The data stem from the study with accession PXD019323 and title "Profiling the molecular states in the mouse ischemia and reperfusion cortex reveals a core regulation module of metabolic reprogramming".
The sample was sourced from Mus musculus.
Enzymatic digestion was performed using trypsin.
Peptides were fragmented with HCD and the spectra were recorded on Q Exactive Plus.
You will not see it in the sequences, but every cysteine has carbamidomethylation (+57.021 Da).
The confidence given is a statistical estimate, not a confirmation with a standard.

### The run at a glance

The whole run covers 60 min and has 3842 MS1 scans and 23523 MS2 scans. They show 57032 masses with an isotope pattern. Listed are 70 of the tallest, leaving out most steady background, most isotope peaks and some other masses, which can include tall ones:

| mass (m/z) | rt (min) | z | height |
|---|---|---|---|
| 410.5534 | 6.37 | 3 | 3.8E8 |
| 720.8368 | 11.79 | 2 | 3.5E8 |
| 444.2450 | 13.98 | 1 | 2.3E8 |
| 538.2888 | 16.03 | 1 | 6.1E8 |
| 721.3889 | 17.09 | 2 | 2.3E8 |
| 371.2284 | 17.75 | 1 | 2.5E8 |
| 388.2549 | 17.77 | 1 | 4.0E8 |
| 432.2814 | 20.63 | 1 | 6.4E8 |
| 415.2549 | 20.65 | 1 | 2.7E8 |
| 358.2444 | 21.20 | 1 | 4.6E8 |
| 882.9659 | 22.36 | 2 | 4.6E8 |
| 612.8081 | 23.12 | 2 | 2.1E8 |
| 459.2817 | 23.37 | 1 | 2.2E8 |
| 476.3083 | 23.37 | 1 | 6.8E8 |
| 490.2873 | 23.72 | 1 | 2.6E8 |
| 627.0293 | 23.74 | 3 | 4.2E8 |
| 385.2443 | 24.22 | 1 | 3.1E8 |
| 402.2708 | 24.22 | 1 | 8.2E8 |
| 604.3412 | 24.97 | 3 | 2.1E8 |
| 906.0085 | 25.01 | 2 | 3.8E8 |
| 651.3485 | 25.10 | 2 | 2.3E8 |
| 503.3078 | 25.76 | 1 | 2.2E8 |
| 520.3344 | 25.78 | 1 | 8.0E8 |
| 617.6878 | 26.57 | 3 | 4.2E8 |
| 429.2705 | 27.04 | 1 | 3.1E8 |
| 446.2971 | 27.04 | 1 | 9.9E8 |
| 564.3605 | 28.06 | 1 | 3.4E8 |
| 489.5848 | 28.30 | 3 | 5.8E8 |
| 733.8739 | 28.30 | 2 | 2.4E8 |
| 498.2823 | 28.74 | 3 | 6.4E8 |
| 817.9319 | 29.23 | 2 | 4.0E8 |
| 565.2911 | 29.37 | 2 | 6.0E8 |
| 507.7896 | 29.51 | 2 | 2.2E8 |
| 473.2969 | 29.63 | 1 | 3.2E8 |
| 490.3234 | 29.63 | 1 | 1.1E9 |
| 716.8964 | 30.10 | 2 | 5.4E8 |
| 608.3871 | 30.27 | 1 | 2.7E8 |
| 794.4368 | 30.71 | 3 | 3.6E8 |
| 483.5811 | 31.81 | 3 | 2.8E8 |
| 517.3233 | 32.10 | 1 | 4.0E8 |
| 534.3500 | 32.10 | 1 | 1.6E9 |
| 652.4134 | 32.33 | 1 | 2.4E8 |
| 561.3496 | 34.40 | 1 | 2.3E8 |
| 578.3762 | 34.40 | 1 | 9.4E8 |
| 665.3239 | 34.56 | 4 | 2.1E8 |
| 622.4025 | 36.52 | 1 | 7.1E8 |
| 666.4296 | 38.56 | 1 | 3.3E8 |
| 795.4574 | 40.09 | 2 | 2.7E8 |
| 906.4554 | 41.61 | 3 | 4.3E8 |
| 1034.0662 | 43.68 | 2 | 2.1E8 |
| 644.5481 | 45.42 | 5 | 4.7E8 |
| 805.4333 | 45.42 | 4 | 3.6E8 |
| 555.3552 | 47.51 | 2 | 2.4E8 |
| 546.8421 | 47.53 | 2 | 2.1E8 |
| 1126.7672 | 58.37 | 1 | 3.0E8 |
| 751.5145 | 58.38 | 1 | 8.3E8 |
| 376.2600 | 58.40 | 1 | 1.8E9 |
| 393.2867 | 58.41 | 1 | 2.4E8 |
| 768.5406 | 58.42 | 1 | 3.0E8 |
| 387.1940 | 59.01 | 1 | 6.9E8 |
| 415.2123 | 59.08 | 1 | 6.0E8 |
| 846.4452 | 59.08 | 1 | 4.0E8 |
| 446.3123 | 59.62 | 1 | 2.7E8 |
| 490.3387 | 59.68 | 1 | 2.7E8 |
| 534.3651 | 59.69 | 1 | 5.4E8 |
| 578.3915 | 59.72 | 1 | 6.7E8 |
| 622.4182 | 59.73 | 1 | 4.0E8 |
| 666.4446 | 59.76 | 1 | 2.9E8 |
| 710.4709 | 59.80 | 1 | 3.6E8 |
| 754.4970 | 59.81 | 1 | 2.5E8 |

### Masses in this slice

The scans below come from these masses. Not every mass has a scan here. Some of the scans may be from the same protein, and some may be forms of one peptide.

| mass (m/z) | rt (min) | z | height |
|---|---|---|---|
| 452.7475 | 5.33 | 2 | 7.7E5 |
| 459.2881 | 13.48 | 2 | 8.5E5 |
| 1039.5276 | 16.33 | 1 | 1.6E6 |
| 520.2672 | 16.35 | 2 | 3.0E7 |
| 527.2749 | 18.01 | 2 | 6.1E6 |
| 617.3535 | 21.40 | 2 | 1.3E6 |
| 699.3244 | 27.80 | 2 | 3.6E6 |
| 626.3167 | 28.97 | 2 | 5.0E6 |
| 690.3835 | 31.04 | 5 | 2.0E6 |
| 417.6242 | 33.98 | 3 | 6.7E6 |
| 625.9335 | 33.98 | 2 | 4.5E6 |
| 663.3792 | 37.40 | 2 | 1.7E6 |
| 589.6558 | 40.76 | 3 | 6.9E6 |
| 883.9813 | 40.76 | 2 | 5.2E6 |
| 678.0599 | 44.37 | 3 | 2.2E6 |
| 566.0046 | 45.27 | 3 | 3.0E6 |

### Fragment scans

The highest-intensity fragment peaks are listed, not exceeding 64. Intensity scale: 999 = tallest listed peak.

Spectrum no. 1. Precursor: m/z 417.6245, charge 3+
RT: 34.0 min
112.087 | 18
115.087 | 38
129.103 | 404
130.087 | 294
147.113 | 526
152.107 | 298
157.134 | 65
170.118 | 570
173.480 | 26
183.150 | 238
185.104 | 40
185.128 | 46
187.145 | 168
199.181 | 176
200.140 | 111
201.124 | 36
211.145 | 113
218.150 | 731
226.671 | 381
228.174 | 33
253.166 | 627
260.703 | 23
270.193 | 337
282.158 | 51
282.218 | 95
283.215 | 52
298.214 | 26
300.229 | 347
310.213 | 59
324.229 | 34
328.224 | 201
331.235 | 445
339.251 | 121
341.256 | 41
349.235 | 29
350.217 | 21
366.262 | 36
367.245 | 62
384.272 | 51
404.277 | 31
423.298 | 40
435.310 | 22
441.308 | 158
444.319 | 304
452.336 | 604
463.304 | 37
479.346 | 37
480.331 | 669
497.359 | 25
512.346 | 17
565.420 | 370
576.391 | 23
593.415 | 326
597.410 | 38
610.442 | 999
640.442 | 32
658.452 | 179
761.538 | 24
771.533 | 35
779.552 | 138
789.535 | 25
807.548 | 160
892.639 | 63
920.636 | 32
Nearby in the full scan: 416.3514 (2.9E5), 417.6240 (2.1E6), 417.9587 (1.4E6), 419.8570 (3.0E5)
Interpreted peaks: 147.11 is y1 +K, 218.15 is y2 +A, 331.24 is y3 +L, 444.32 is y4 +I, 658.45 is y5 +K[+86.0368], 771.53 is y6 +L, 270.19 is b2 +LR, 367.25 is b3 +P, 480.33 is b4 +I, 593.42 is b5 +L, 807.55 is b6 +K[+86.0368], 404.28 is b6++, 920.64 is b7 +I, 129.10 is y1-H2O, 130.09 is y1-NH3, 200.14 is y2-H2O, 201.12 is y2-NH3, 253.17 is b2-NH3, 349.24 is b3-H2O, 350.22 is b3-NH3, 463.30 is b4-NH3, 576.39 is b5-NH3, 789.54 is b6-H2O, 339.25 is a3, 452.34 is a4, 565.42 is a5, 779.55 is a6, 892.64 is a7, 157.13 is int(LA-CO), 183.15 is int(PI-CO), 185.13 is int(LA), 211.15 is int(PI), 298.21 is int(ILA), 300.23 is int(LK[+86.0368]-CO), 324.23 is int(PIL), 328.22 is int(LK[+86.0368]), 441.31 is int(ILK[+86.0368]), 512.35 is int(K[+86.0368]ILA), 112.09 is imm(R-NH3)
What it could be:
- LRPILK[+86.0368]ILAK	very likely
Protein: ATP-dependent 6-phosphofructokinase, muscle type (Pfkm, P47857)

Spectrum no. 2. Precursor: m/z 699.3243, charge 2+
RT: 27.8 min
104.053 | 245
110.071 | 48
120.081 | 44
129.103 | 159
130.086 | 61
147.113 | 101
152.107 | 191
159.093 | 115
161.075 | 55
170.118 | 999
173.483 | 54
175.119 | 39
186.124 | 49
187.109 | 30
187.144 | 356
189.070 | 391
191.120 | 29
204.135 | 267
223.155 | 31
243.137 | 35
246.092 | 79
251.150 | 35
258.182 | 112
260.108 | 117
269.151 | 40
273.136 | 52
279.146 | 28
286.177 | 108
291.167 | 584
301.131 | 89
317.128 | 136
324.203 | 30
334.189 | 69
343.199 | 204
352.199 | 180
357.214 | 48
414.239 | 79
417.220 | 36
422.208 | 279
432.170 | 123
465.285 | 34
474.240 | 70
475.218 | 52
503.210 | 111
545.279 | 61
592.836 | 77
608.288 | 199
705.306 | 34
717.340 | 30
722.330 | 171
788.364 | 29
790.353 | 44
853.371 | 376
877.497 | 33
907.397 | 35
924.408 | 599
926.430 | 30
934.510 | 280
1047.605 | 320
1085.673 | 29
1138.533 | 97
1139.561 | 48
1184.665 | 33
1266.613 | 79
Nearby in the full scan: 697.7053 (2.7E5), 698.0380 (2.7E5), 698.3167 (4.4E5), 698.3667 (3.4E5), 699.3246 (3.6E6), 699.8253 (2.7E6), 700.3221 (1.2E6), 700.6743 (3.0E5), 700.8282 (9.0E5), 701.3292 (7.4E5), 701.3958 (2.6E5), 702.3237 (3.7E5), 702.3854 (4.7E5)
Interpreted peaks: 147.11 is y1 +K, 204.14 is y2 +G, 291.17 is y3 +S, 422.21 is y4 +M, 608.29 is y5 +W, 722.33 is y6 +N, 853.37 is y7 +M, 924.41 is y8 +A, 1138.53 is y9 +K[+86.0368], 1266.61 is y11 +GA, 189.07 is b2 +MG, 260.11 is b3 +A, 474.24 is b4 +K[+86.0368], 545.28 is b5 +A, 790.35 is b7 +MN, 129.10 is y1-H2O, 130.09 is y1-NH3, 186.12 is y2-H2O, 187.11 is y2-NH3, 705.31 is y6-NH3, 161.08 is a2, 246.09 is int(MN), 258.18 is int(AK[+86.0368]-CO), 273.14 is int(NW-CO), 286.18 is int(AK[+86.0368]), 301.13 is int(NW), 317.13 is int(AMN), 343.20 is int(GAK[+86.0368]), 357.21 is int(AK[+86.0368]A), 414.24 is int(GAK[+86.0368]A), 417.22 is int(K[+86.0368]AM), 432.17 is int(MNW), 503.21 is int(AMNW), 104.05 is imm(M), 159.09 is imm(W)
What it could be:
- MGAK[+86.0368]AMNWMSGK	very likely
Protein: ATP-dependent 6-phosphofructokinase, muscle type (Pfkm, P47857)

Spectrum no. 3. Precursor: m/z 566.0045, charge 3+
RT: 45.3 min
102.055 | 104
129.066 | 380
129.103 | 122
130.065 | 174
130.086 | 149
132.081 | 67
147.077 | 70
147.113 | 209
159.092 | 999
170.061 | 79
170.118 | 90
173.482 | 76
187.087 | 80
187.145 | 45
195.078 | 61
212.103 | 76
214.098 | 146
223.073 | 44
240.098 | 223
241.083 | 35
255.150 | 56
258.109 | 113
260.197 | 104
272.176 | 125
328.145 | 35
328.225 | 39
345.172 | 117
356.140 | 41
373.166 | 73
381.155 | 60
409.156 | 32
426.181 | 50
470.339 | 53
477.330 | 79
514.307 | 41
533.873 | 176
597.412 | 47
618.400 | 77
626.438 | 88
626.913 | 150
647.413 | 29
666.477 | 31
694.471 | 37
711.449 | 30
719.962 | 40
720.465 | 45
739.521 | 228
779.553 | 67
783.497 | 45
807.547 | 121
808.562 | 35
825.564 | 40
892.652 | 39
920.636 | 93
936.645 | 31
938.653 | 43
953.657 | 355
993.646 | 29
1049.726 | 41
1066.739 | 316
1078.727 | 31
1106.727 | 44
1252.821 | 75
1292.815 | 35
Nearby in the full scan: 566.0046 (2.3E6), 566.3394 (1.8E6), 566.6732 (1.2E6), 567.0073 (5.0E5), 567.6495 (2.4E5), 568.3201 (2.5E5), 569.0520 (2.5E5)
Interpreted peaks: 147.11 is y1 +K, 260.20 is y2 +L, 187.15 is y3++ +I, 470.34 is y4 +P, 626.44 is y5 +R, 739.52 is y6 +L, 953.66 is y7 +K[+86.0368], 477.33 is y7++, 1066.74 is y8 +L, 533.87 is y8++, 1252.82 is y9 +W, 626.91 is y9++, 258.11 is b2 +EQ, 129.10 is y1-H2O, 130.09 is y1-NH3, 618.40 is y9-NH3++, 240.10 is b2-H2O, 241.08 is b2-NH3, 426.18 is b3-H2O, 102.06 is a1, 328.23 is int(LK[+86.0368]), 345.17 is int(WW-CO), 373.17 is int(WW), 514.31 is int(WLK[+86.0368]), 597.41 is int(LK[+86.0368]LR), 159.09 is imm(W)
What it could be:
- EQWWLK[+86.0368]LRPILK	very likely
Protein: ATP-dependent 6-phosphofructokinase, muscle type (Pfkm, P47857)

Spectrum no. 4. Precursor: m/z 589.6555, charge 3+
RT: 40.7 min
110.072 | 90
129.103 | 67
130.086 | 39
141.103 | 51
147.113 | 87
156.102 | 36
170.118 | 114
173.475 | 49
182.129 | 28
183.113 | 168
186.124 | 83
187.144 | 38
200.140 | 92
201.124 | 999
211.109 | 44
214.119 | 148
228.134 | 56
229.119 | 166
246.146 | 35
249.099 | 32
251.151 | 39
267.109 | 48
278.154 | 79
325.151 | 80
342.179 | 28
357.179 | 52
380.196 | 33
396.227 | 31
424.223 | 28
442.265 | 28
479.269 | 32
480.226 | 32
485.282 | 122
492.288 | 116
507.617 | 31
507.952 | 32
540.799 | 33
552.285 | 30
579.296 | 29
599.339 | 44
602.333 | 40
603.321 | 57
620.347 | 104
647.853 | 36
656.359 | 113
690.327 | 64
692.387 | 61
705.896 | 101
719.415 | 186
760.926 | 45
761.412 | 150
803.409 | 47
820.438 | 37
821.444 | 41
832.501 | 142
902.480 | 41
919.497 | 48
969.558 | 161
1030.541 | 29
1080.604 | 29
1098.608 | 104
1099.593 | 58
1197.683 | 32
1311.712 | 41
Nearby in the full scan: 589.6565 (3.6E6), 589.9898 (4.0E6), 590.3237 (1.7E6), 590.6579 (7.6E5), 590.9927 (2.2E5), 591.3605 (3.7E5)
Interpreted peaks: 147.11 is y1 +K, 278.15 is y2 +M, 492.29 is y3 +K[+86.0368], 620.35 is y4 +Q, 719.42 is y5 +V, 832.50 is y6 +L, 969.56 is y7 +H, 485.28 is y7++, 1098.61 is y8 +E, 1197.68 is y9 +V, 599.34 is y9++, 1311.71 is y10 +N, 656.36 is y10++, 705.90 is y11++ +V, 229.12 is b2 +DL, 357.18 is b3 +Q, 129.10 is y1-H2O, 130.09 is y1-NH3, 602.33 is y4-H2O, 603.32 is y4-NH3, 540.80 is y8-H2O++, 647.85 is y10-NH3++, 760.93 is y12-H2O++, 761.41 is y12-NH3++, 211.11 is b2-H2O, 552.29 is b5-H2O, 1030.54 is b9-H2O, 201.12 is a2, 186.12 is int(VN-CO), 200.14 is int(QV-CO), 214.12 is int(VN), 228.13 is int(QV), 249.10 is int(EH-H2O), 251.15 is int(HL), 267.11 is int(EH), 342.18 is int(QVN), 380.20 is int(EHL), 442.27 is int(VQK[+86.0368]), 480.23 is int(NVEH), 110.07 is imm(H)
What it could be:
- DLQVNVEHLVQK[+86.0368]MK	very likely
Protein: ATP-dependent 6-phosphofructokinase, muscle type (Pfkm, P47857)

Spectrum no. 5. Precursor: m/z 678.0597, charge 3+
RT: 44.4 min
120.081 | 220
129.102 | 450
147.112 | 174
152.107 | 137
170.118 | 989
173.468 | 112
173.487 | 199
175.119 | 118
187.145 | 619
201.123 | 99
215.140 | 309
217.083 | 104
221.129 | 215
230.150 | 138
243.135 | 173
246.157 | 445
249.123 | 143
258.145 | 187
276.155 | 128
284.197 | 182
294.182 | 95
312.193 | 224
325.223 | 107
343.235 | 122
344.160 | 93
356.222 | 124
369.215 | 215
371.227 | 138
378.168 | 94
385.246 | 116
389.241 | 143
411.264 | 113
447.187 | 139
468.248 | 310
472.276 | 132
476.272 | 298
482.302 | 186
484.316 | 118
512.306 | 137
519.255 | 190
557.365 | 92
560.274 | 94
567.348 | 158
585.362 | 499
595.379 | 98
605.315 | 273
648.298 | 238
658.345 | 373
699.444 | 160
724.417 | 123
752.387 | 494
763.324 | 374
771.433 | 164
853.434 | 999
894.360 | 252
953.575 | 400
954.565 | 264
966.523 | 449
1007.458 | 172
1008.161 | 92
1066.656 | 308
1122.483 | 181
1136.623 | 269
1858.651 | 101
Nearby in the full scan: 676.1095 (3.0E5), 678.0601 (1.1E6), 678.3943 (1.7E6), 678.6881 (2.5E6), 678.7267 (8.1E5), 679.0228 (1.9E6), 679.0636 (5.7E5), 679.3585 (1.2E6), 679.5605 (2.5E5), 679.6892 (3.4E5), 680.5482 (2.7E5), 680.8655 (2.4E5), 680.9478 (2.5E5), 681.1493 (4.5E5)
Interpreted peaks: 147.11 is y1 +K, 276.16 is y2 +E, 389.24 is y3 +L, 476.27 is y4 +S, 605.32 is y5 +E, 752.39 is y6 +F, 853.43 is y7 +T, 966.52 is y8 +I, 1136.62 is y10 +GL, 724.42 is y12++ +PK[+86.0368], 230.15 is b2 +TK, 343.24 is b3 +L, 472.28 is b4 +E, 585.36 is b5 +L, 953.58 is b8 +PK[+86.0368]G, 1066.66 is b9 +L, 129.10 is y1-H2O, 258.15 is y2-H2O, 371.23 is y3-H2O, 325.22 is b3-H2O, 567.35 is b5-H2O, 557.37 is a5, 284.20 is int(GLI), 369.22 is int(PK[+86.0368]G), 378.17 is int(TFE), 385.25 is int(K[+86.0368]GL), 482.30 is int(LPK[+86.0368]G), 484.32 is int(KLEL), 595.38 is int(PK[+86.0368]GLI), 120.08 is imm(F)
What it could be:
- TKLELPK[+86.0368]GLITFESLEK	very likely
Protein: Plasminogen receptor (KT) (Plgrkt, Q9D3P8)

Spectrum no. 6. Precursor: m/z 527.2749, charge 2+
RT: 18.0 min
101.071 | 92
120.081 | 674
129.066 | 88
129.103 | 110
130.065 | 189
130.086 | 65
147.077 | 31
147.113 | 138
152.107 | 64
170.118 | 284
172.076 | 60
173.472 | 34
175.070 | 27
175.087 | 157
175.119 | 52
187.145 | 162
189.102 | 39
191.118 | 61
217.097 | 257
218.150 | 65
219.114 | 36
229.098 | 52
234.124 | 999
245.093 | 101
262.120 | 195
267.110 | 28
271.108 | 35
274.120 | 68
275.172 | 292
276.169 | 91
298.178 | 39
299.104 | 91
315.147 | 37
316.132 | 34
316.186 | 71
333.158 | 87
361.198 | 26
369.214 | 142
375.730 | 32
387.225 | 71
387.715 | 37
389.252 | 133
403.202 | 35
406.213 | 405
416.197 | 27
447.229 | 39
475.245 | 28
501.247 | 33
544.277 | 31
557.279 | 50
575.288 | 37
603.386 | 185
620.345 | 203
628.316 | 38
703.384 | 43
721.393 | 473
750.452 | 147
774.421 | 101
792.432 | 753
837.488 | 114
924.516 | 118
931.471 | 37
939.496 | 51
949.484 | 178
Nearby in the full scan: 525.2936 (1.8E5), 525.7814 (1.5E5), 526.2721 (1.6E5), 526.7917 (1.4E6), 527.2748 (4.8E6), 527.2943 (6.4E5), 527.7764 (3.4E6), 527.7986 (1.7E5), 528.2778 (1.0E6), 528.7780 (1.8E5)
Interpreted peaks: 147.11 is y1 +K, 218.15 is y2 +A, 275.17 is y3 +G, 406.21 is y4 +M, 620.35 is y5 +K[+86.0368], 721.39 is y6 +T, 361.20 is y6++, 792.43 is y7 +A, 939.50 is y8 +F, 262.12 is b2 +NF, 333.16 is b3 +A, 129.10 is y1-H2O, 130.09 is y1-NH3, 703.38 is y6-H2O, 774.42 is y7-H2O, 387.72 is y7-H2O++, 245.09 is b2-NH3, 315.15 is b3-H2O, 316.13 is b3-NH3, 416.20 is b4-H2O, 234.12 is a2, 101.07 is int(GA-CO), 129.07 is int(GA), 191.12 is int(FA-CO), 219.11 is int(FA), 298.18 is int(TK[+86.0368]-H2O), 316.19 is int(TK[+86.0368]), 369.21 is int(ATK[+86.0368]-H2O), 387.23 is int(ATK[+86.0368]), 403.20 is int(K[+86.0368]MG), 447.23 is int(TK[+86.0368]M), 120.08 is imm(F)
What it could be:
- NFATK[+86.0368]MGAK	very likely
Protein: ATP-dependent 6-phosphofructokinase, muscle type (Pfkm, P47857)

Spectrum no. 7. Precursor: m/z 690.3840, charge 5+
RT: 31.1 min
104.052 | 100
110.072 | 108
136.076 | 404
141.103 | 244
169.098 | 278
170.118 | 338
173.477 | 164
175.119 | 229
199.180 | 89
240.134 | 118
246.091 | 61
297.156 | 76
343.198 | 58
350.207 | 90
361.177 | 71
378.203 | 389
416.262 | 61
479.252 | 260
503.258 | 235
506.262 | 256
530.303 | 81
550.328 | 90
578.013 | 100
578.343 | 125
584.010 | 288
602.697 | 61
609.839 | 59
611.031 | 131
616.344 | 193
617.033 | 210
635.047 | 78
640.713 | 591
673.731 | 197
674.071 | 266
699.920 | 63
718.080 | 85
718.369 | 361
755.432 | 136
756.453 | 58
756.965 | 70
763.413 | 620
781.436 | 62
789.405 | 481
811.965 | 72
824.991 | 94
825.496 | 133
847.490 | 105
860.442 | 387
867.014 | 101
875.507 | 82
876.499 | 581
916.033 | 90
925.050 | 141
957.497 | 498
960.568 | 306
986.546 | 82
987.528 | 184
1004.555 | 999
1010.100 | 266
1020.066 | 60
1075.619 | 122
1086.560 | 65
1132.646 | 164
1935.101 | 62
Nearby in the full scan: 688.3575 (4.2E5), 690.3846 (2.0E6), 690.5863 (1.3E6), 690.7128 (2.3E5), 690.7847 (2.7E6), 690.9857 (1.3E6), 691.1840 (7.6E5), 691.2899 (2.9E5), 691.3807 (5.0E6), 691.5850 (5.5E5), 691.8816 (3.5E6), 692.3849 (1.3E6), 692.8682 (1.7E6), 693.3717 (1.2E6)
Interpreted peaks: 175.12 is y1 +R, 416.26 is y4 +AAV, 530.30 is y5 +N, 718.37 is y7 +GM, 789.41 is y8 +A, 860.44 is y9 +A, 957.50 is y10 +P, 479.25 is y10++, 699.92 is b13++, 756.45 is b14++ +L, 824.99 is b15++ +H, 550.33 is b15+++, 875.51 is b16++ +T, 584.01 is b16+++, 925.05 is b17++ +V, 617.03 is b17+++, 960.57 is b18++ +A, 640.71 is b18+++, 1010.10 is b19++ +V, 673.73 is b19+++, 1075.62 is b20++ +M, 1132.65 is b21++ +N, 755.43 is b21+++, 506.26 is y11-NH3++, 916.03 is b17-H2O++, 199.18 is a2, 141.10 is int(AP-CO), 169.10 is int(AP), 240.13 is int(APA), 246.09 is int(MN), 297.16 is int(GAPA), 104.05 is imm(M), 110.07 is imm(H), 674.07 is b19+++ M+1, 825.50 is b15++ M+1
What it could be:
- LLAHVRPPVSK[+86.0368]GGLHTVAVMNVGAPAAGMNAAVR	long shot
Protein: ATP-dependent 6-phosphofructokinase, muscle type (Pfkm, P47857), if the peptide is right

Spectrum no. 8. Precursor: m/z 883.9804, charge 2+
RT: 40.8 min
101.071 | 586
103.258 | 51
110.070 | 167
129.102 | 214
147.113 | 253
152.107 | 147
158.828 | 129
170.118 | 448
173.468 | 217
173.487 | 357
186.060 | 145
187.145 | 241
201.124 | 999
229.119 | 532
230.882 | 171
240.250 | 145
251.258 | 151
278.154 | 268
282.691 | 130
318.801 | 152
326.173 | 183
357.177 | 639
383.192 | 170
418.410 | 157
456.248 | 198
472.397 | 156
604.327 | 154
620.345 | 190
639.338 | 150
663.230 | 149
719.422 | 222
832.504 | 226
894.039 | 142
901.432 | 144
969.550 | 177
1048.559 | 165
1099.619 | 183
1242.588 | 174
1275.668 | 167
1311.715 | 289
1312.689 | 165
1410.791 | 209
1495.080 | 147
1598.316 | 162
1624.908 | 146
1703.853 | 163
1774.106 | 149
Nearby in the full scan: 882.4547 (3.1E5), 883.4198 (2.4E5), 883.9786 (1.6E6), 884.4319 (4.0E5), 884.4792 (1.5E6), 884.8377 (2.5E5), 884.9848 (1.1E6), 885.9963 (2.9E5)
The same neutral mass as scan 4, at another charge and at about the same time. The peaks in common include scan 4's b3, y1, y2, y4, y5, y6, y7 and y10.
Interpreted peaks: 147.11 is y1 +K, 278.15 is y2 +M, 620.35 is y4 +QK[+86.0368], 719.42 is y5 +V, 832.50 is y6 +L, 969.55 is y7 +H, 1311.72 is y10 +NVE, 1410.79 is y11 +V, 229.12 is b2 +DL, 357.18 is b3 +Q, 456.25 is b4 +V, 1048.56 is b9, 1275.67 is b11 +VQ, 129.10 is y1-H2O, 201.12 is a2, 101.07 is imm(Q), 110.07 is imm(H)
What it could be:
- DLQVNVEHLVQK[+86.0368]MK	very likely
Protein: ATP-dependent 6-phosphofructokinase, muscle type (Pfkm, P47857)

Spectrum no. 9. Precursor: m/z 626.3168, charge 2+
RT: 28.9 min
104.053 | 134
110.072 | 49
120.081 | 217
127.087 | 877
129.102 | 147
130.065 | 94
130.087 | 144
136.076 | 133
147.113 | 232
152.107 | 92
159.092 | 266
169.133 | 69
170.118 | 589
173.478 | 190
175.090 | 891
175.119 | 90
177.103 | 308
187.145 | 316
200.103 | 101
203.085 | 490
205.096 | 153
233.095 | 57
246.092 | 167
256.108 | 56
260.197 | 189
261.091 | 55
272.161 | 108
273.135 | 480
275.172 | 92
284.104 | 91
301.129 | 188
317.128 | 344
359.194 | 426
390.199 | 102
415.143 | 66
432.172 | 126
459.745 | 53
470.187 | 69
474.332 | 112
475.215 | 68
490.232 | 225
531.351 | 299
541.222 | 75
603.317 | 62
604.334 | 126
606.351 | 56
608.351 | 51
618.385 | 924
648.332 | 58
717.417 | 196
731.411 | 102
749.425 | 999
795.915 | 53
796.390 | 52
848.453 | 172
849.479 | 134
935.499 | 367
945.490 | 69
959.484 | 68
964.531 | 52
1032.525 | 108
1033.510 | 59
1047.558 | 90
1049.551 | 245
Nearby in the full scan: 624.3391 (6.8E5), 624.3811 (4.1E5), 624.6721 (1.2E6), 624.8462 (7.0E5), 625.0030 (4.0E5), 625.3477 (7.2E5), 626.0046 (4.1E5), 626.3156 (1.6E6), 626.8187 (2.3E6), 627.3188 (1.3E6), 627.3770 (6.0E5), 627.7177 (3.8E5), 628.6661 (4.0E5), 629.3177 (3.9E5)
Interpreted peaks: 147.11 is y1 +K, 260.20 is y2 +I, 474.33 is y3 +K[+86.0368], 531.35 is y4 +G, 618.39 is y5 +S, 749.43 is y6 +M, 935.50 is y7 +W, 1049.55 is y8 +N, 203.09 is b2 +AM, 317.13 is b3 +N, 129.10 is y1-H2O, 130.09 is y1-NH3, 731.41 is y6-H2O, 459.75 is y7-NH3++, 1032.53 is y8-NH3, 175.09 is a2, 246.09 is int(MN), 272.16 is int(GK[+86.0368]), 273.14 is int(NW-CO), 301.13 is int(NW), 359.19 is int(SGK[+86.0368]), 432.17 is int(MNW), 490.23 is int(MSGK[+86.0368]), 104.05 is imm(M), 159.09 is imm(W)
What it could be:
- AMNWMSGK[+86.0368]IK	very likely
Protein: ATP-dependent 6-phosphofructokinase, muscle type (Pfkm, P47857)

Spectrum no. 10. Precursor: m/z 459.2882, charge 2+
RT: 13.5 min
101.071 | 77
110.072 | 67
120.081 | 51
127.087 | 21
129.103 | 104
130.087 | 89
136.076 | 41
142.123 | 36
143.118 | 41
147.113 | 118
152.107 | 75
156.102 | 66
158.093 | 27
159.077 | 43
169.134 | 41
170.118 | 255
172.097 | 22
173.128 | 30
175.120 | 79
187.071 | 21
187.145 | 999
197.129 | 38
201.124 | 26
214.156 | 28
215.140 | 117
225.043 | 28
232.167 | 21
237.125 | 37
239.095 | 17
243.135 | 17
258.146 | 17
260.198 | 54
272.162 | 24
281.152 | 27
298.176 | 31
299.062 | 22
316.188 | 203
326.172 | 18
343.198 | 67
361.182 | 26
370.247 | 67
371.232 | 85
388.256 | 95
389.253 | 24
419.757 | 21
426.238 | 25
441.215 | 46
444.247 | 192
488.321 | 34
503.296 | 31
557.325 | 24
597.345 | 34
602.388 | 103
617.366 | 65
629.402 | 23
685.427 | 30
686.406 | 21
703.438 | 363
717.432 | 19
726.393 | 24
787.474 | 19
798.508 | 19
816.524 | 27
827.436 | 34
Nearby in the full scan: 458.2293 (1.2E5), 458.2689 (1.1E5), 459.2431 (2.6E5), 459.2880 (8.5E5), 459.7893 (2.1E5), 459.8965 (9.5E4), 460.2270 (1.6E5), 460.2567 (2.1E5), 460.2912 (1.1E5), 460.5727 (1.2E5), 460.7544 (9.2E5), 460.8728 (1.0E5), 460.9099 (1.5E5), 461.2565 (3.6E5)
Interpreted peaks: 147.11 is y1 +K, 260.20 is y2 +I, 388.26 is y3 +Q, 602.39 is y4 +K[+86.0368], 703.44 is y5 +T, 816.52 is y6 +L, 215.14 is b2 +TL, 316.19 is b3 +T, 129.10 is y1-H2O, 130.09 is y1-NH3, 370.25 is y3-H2O, 371.23 is y3-NH3, 685.43 is y5-H2O, 686.41 is y5-NH3, 798.51 is y6-H2O, 197.13 is b2-H2O, 298.18 is b3-H2O, 187.15 is a2, 343.20 is int(K[+86.0368]Q), 426.24 is int(TK[+86.0368]Q-H2O), 444.25 is int(TK[+86.0368]Q), 101.07 is imm(Q)
What it could be:
- TLTK[+86.0368]QIK	very likely
Protein: Cytospin-B (Specc1, Q5SXY1)

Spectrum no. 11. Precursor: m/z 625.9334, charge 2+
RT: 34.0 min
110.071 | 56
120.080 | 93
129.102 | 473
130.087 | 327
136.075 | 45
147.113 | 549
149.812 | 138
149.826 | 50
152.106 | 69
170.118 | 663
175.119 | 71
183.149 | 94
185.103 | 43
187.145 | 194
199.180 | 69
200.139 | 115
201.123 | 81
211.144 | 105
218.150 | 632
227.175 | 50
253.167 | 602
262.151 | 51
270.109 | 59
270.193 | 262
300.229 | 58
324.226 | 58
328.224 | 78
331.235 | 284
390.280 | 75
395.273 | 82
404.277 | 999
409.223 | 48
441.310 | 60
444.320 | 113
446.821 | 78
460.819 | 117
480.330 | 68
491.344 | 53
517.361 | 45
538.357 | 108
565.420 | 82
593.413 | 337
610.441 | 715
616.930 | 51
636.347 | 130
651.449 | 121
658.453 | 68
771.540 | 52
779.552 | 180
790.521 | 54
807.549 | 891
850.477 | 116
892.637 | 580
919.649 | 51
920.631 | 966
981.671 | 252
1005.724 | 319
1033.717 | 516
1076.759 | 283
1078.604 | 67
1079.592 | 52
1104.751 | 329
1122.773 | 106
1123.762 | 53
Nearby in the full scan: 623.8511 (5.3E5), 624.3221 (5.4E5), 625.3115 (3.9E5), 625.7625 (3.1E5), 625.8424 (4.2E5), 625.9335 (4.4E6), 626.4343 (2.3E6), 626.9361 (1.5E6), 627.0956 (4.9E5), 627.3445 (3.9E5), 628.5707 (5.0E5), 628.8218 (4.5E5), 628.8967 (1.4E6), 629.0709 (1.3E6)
Same neutral mass as scan 1, at another charge and at about the same time. Recurring here: scan 1's b6++, b7, y1, y2, y3, y4, y5 and y6.
Interpreted peaks: 147.11 is y1 +K, 218.15 is y2 +A, 331.24 is y3 +L, 444.32 is y4 +I, 658.45 is y5 +K[+86.0368], 771.54 is y6 +L, 981.67 is y8 +PI, 491.34 is y8++, 270.19 is b2 +LR, 480.33 is b4 +PI, 593.41 is b5 +L, 807.55 is b6 +K[+86.0368], 404.28 is b6++, 920.63 is b7 +I, 460.82 is b7++, 1033.72 is b8 +L, 517.36 is b8++, 1104.75 is b9 +A, 129.10 is y1-H2O, 130.09 is y1-NH3, 200.14 is y2-H2O, 201.12 is y2-NH3, 253.17 is b2-NH3, 790.52 is b6-NH3, 395.27 is b6-H2O++, 565.42 is a5, 779.55 is a6, 892.64 is a7, 1005.72 is a8, 1076.76 is a9, 616.93 is precursor-H2O++, 183.15 is int(PI-CO), 199.18 is int(IL-CO), 211.14 is int(PI), 227.18 is int(IL), 300.23 is int(LK[+86.0368]-CO), 328.22 is int(LK[+86.0368]), 441.31 is int(ILK[+86.0368]), 538.36 is int(PILK[+86.0368]), 651.45 is int(PILK[+86.0368]I)
What it could be:
- LRPILK[+86.0368]ILAK	very likely
Protein: ATP-dependent 6-phosphofructokinase, muscle type (Pfkm, P47857)

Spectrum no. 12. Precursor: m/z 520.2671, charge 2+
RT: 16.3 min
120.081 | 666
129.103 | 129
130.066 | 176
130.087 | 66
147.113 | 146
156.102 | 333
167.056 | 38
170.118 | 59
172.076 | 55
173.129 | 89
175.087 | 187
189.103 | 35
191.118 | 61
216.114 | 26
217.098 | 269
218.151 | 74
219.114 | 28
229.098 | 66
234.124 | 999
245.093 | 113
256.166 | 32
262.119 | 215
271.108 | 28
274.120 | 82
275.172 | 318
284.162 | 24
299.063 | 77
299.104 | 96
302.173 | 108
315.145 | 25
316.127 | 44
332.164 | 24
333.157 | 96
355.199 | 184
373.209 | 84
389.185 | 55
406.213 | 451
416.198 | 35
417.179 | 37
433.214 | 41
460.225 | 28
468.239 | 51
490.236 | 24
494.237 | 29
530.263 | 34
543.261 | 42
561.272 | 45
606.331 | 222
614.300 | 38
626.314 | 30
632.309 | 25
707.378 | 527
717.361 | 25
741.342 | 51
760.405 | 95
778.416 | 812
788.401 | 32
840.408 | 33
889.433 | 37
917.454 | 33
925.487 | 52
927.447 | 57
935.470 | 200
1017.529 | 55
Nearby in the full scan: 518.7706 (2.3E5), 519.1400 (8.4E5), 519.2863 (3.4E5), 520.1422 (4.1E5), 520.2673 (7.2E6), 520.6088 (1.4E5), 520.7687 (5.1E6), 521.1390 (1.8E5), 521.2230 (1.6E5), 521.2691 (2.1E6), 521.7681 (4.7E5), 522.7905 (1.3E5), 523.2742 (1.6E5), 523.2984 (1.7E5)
Relative to scan 6, the neutral mass is about 14.02 Da lighter. Shared peaks include scan 6's b2, b3, y1, y2, y3 and y4. Shifted by that mass: scan 6's y5 to 606.33, y6 to 707.38, y7 to 778.42, y8 to 925.49.
Interpreted peaks: 147.11 is y1 +K, 218.15 is y2 +A, 275.17 is y3 +G, 406.21 is y4 +M, 606.33 is y5 +K[+72.0211], 707.38 is y6 +T, 778.42 is y7 +A, 925.49 is y8 +F, 262.12 is b2 +NF, 333.16 is b3 +A, 129.10 is y1-H2O, 130.09 is y1-NH3, 389.19 is y4-NH3, 760.41 is y7-H2O, 245.09 is b2-NH3, 315.15 is b3-H2O, 316.13 is b3-NH3, 416.20 is b4-H2O, 417.18 is b4-NH3, 234.12 is a2, 191.12 is int(FA-CO), 219.11 is int(FA), 284.16 is int(TK[+72.0211]-H2O), 302.17 is int(TK[+72.0211]), 332.16 is int(K[+72.0211]M), 355.20 is int(ATK[+72.0211]-H2O), 373.21 is int(ATK[+72.0211]), 433.21 is int(TK[+72.0211]M), 460.23 is int(K[+72.0211]MGA), 490.24 is int(TK[+72.0211]MG), 120.08 is imm(F)
What it could be:
- NFATK[+72.0211]MGAK	very likely
Protein: ATP-dependent 6-phosphofructokinase, muscle type (Pfkm, P47857)

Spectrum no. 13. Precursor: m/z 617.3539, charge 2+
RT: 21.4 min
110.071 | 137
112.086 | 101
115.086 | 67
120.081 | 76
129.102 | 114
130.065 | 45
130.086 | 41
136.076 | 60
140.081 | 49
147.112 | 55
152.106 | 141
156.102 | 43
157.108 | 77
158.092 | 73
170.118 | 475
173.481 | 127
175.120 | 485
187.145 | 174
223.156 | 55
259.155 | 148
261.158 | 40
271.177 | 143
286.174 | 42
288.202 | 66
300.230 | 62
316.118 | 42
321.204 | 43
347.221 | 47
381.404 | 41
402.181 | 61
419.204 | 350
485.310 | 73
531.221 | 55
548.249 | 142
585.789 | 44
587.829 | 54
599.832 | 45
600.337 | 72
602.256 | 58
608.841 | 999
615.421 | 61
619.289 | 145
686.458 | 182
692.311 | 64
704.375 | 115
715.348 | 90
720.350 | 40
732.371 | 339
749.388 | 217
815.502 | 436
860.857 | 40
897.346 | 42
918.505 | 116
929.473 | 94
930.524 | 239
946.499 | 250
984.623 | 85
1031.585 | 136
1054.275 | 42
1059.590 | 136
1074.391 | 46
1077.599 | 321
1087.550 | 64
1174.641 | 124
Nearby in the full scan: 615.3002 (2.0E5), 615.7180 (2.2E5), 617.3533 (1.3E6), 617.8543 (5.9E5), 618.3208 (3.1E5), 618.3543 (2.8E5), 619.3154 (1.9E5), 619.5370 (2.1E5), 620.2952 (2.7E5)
Interpreted peaks: 175.12 is y1 +R, 288.20 is y2 +L, 615.42 is y4 +IK[+86.0368], 686.46 is y5 +A, 815.50 is y6 +E, 930.52 is y7 +D, 1077.60 is y8 +F, 419.20 is b3 +RFD, 548.25 is b4 +E, 619.29 is b5 +A, 732.37 is b6 +I, 946.50 is b7 +K[+86.0368], 1059.59 is b8 +L, 157.11 is y1-H2O, 158.09 is y1-NH3, 271.18 is y2-NH3, 485.31 is y3-NH3, 402.18 is b3-NH3, 531.22 is b4-NH3, 602.26 is b5-NH3, 715.35 is b6-NH3, 929.47 is b7-NH3, 704.38 is a6, 918.51 is a7, 608.84 is precursor-NH3++, 316.12 is int(DEA), 112.09 is imm(R-NH3), 120.08 is imm(F)
What it could be:
- RFDEAIK[+86.0368]LR	very likely
Protein: ATP-dependent 6-phosphofructokinase, muscle type (Pfkm, P47857)

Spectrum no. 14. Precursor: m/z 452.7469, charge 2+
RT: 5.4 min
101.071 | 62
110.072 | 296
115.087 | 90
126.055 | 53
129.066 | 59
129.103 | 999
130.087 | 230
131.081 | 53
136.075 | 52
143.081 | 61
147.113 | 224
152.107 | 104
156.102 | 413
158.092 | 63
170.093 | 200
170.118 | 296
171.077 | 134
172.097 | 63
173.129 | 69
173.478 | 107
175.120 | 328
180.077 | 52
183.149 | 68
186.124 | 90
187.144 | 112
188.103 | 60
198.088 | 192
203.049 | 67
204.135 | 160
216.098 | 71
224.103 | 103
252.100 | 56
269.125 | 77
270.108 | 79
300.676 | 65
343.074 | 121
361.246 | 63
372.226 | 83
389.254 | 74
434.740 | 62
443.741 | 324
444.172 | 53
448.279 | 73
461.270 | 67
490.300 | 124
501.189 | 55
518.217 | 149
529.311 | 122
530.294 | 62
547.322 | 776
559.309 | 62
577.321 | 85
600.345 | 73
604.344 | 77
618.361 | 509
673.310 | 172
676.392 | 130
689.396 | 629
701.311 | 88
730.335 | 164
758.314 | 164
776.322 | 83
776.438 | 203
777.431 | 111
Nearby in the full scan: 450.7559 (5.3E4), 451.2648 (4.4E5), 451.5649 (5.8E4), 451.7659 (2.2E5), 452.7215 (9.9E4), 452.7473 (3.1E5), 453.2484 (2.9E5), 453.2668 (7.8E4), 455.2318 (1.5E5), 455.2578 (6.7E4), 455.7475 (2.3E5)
Interpreted peaks: 175.12 is y1 +R, 389.25 is y2 +K[+86.0368], 490.30 is y3 +T, 547.32 is y4 +G, 618.36 is y5 +A, 689.40 is y6 +A, 776.44 is y7 +S, 216.10 is b2 +QS, 158.09 is y1-NH3, 372.23 is y2-NH3, 529.31 is y4-H2O, 530.29 is y4-NH3, 600.35 is y5-H2O, 300.68 is y5-H2O++, 198.09 is b2-H2O, 269.13 is b3-H2O, 270.11 is b3-NH3, 101.07 is a1, 188.10 is a2, 443.74 is precursor-H2O++
What it could be:
- QSAAGTK[+86.0368]R	very likely
Protein: ATP-dependent 6-phosphofructokinase, muscle type (Pfkm, P47857)

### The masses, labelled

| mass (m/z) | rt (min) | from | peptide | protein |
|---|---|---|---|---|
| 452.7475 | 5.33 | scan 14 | QSAAGTK[+86.0368]R | Pfkm |
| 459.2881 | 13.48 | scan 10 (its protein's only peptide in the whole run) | TLTK[+86.0368]QIK | Specc1 (rests on one peptide) |
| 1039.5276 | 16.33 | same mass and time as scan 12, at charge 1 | NFATK[+72.0211]MGAK | Pfkm |
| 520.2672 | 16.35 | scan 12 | NFATK[+72.0211]MGAK | Pfkm |
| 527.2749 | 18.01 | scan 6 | NFATK[+86.0368]MGAK | Pfkm |
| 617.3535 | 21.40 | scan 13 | RFDEAIK[+86.0368]LR | Pfkm |
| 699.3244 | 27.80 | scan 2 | MGAK[+86.0368]AMNWMSGK | Pfkm |
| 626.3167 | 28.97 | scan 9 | AMNWMSGK[+86.0368]IK | Pfkm |
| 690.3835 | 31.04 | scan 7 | LLAHVRPPVSK[+86.0368]GGLHTVAVMNVGAPAAGMNAAVR (only a guess) | Pfkm, if the peptide is right |
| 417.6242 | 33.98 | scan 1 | LRPILK[+86.0368]ILAK | Pfkm |
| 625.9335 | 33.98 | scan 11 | LRPILK[+86.0368]ILAK | Pfkm |
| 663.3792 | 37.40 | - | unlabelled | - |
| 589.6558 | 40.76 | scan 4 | DLQVNVEHLVQK[+86.0368]MK | Pfkm |
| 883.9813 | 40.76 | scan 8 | DLQVNVEHLVQK[+86.0368]MK | Pfkm |
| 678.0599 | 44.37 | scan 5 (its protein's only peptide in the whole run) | TKLELPK[+86.0368]GLITFESLEK | Plgrkt (rests on one peptide) |
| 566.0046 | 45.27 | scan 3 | EQWWLK[+86.0368]LRPILK | Pfkm |

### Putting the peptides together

- Scans 1, 2, 3, 4, 6, 8, 9, 11, 12, 13 and 14: 8 peptides of ATP-dependent 6-phosphofructokinase, muscle type (Pfkm, P47857). These scans cover residues 366-374, 558-565, 604-617, 674-692 and 739-754 of its 780 residues. Scan 7 may belong here too.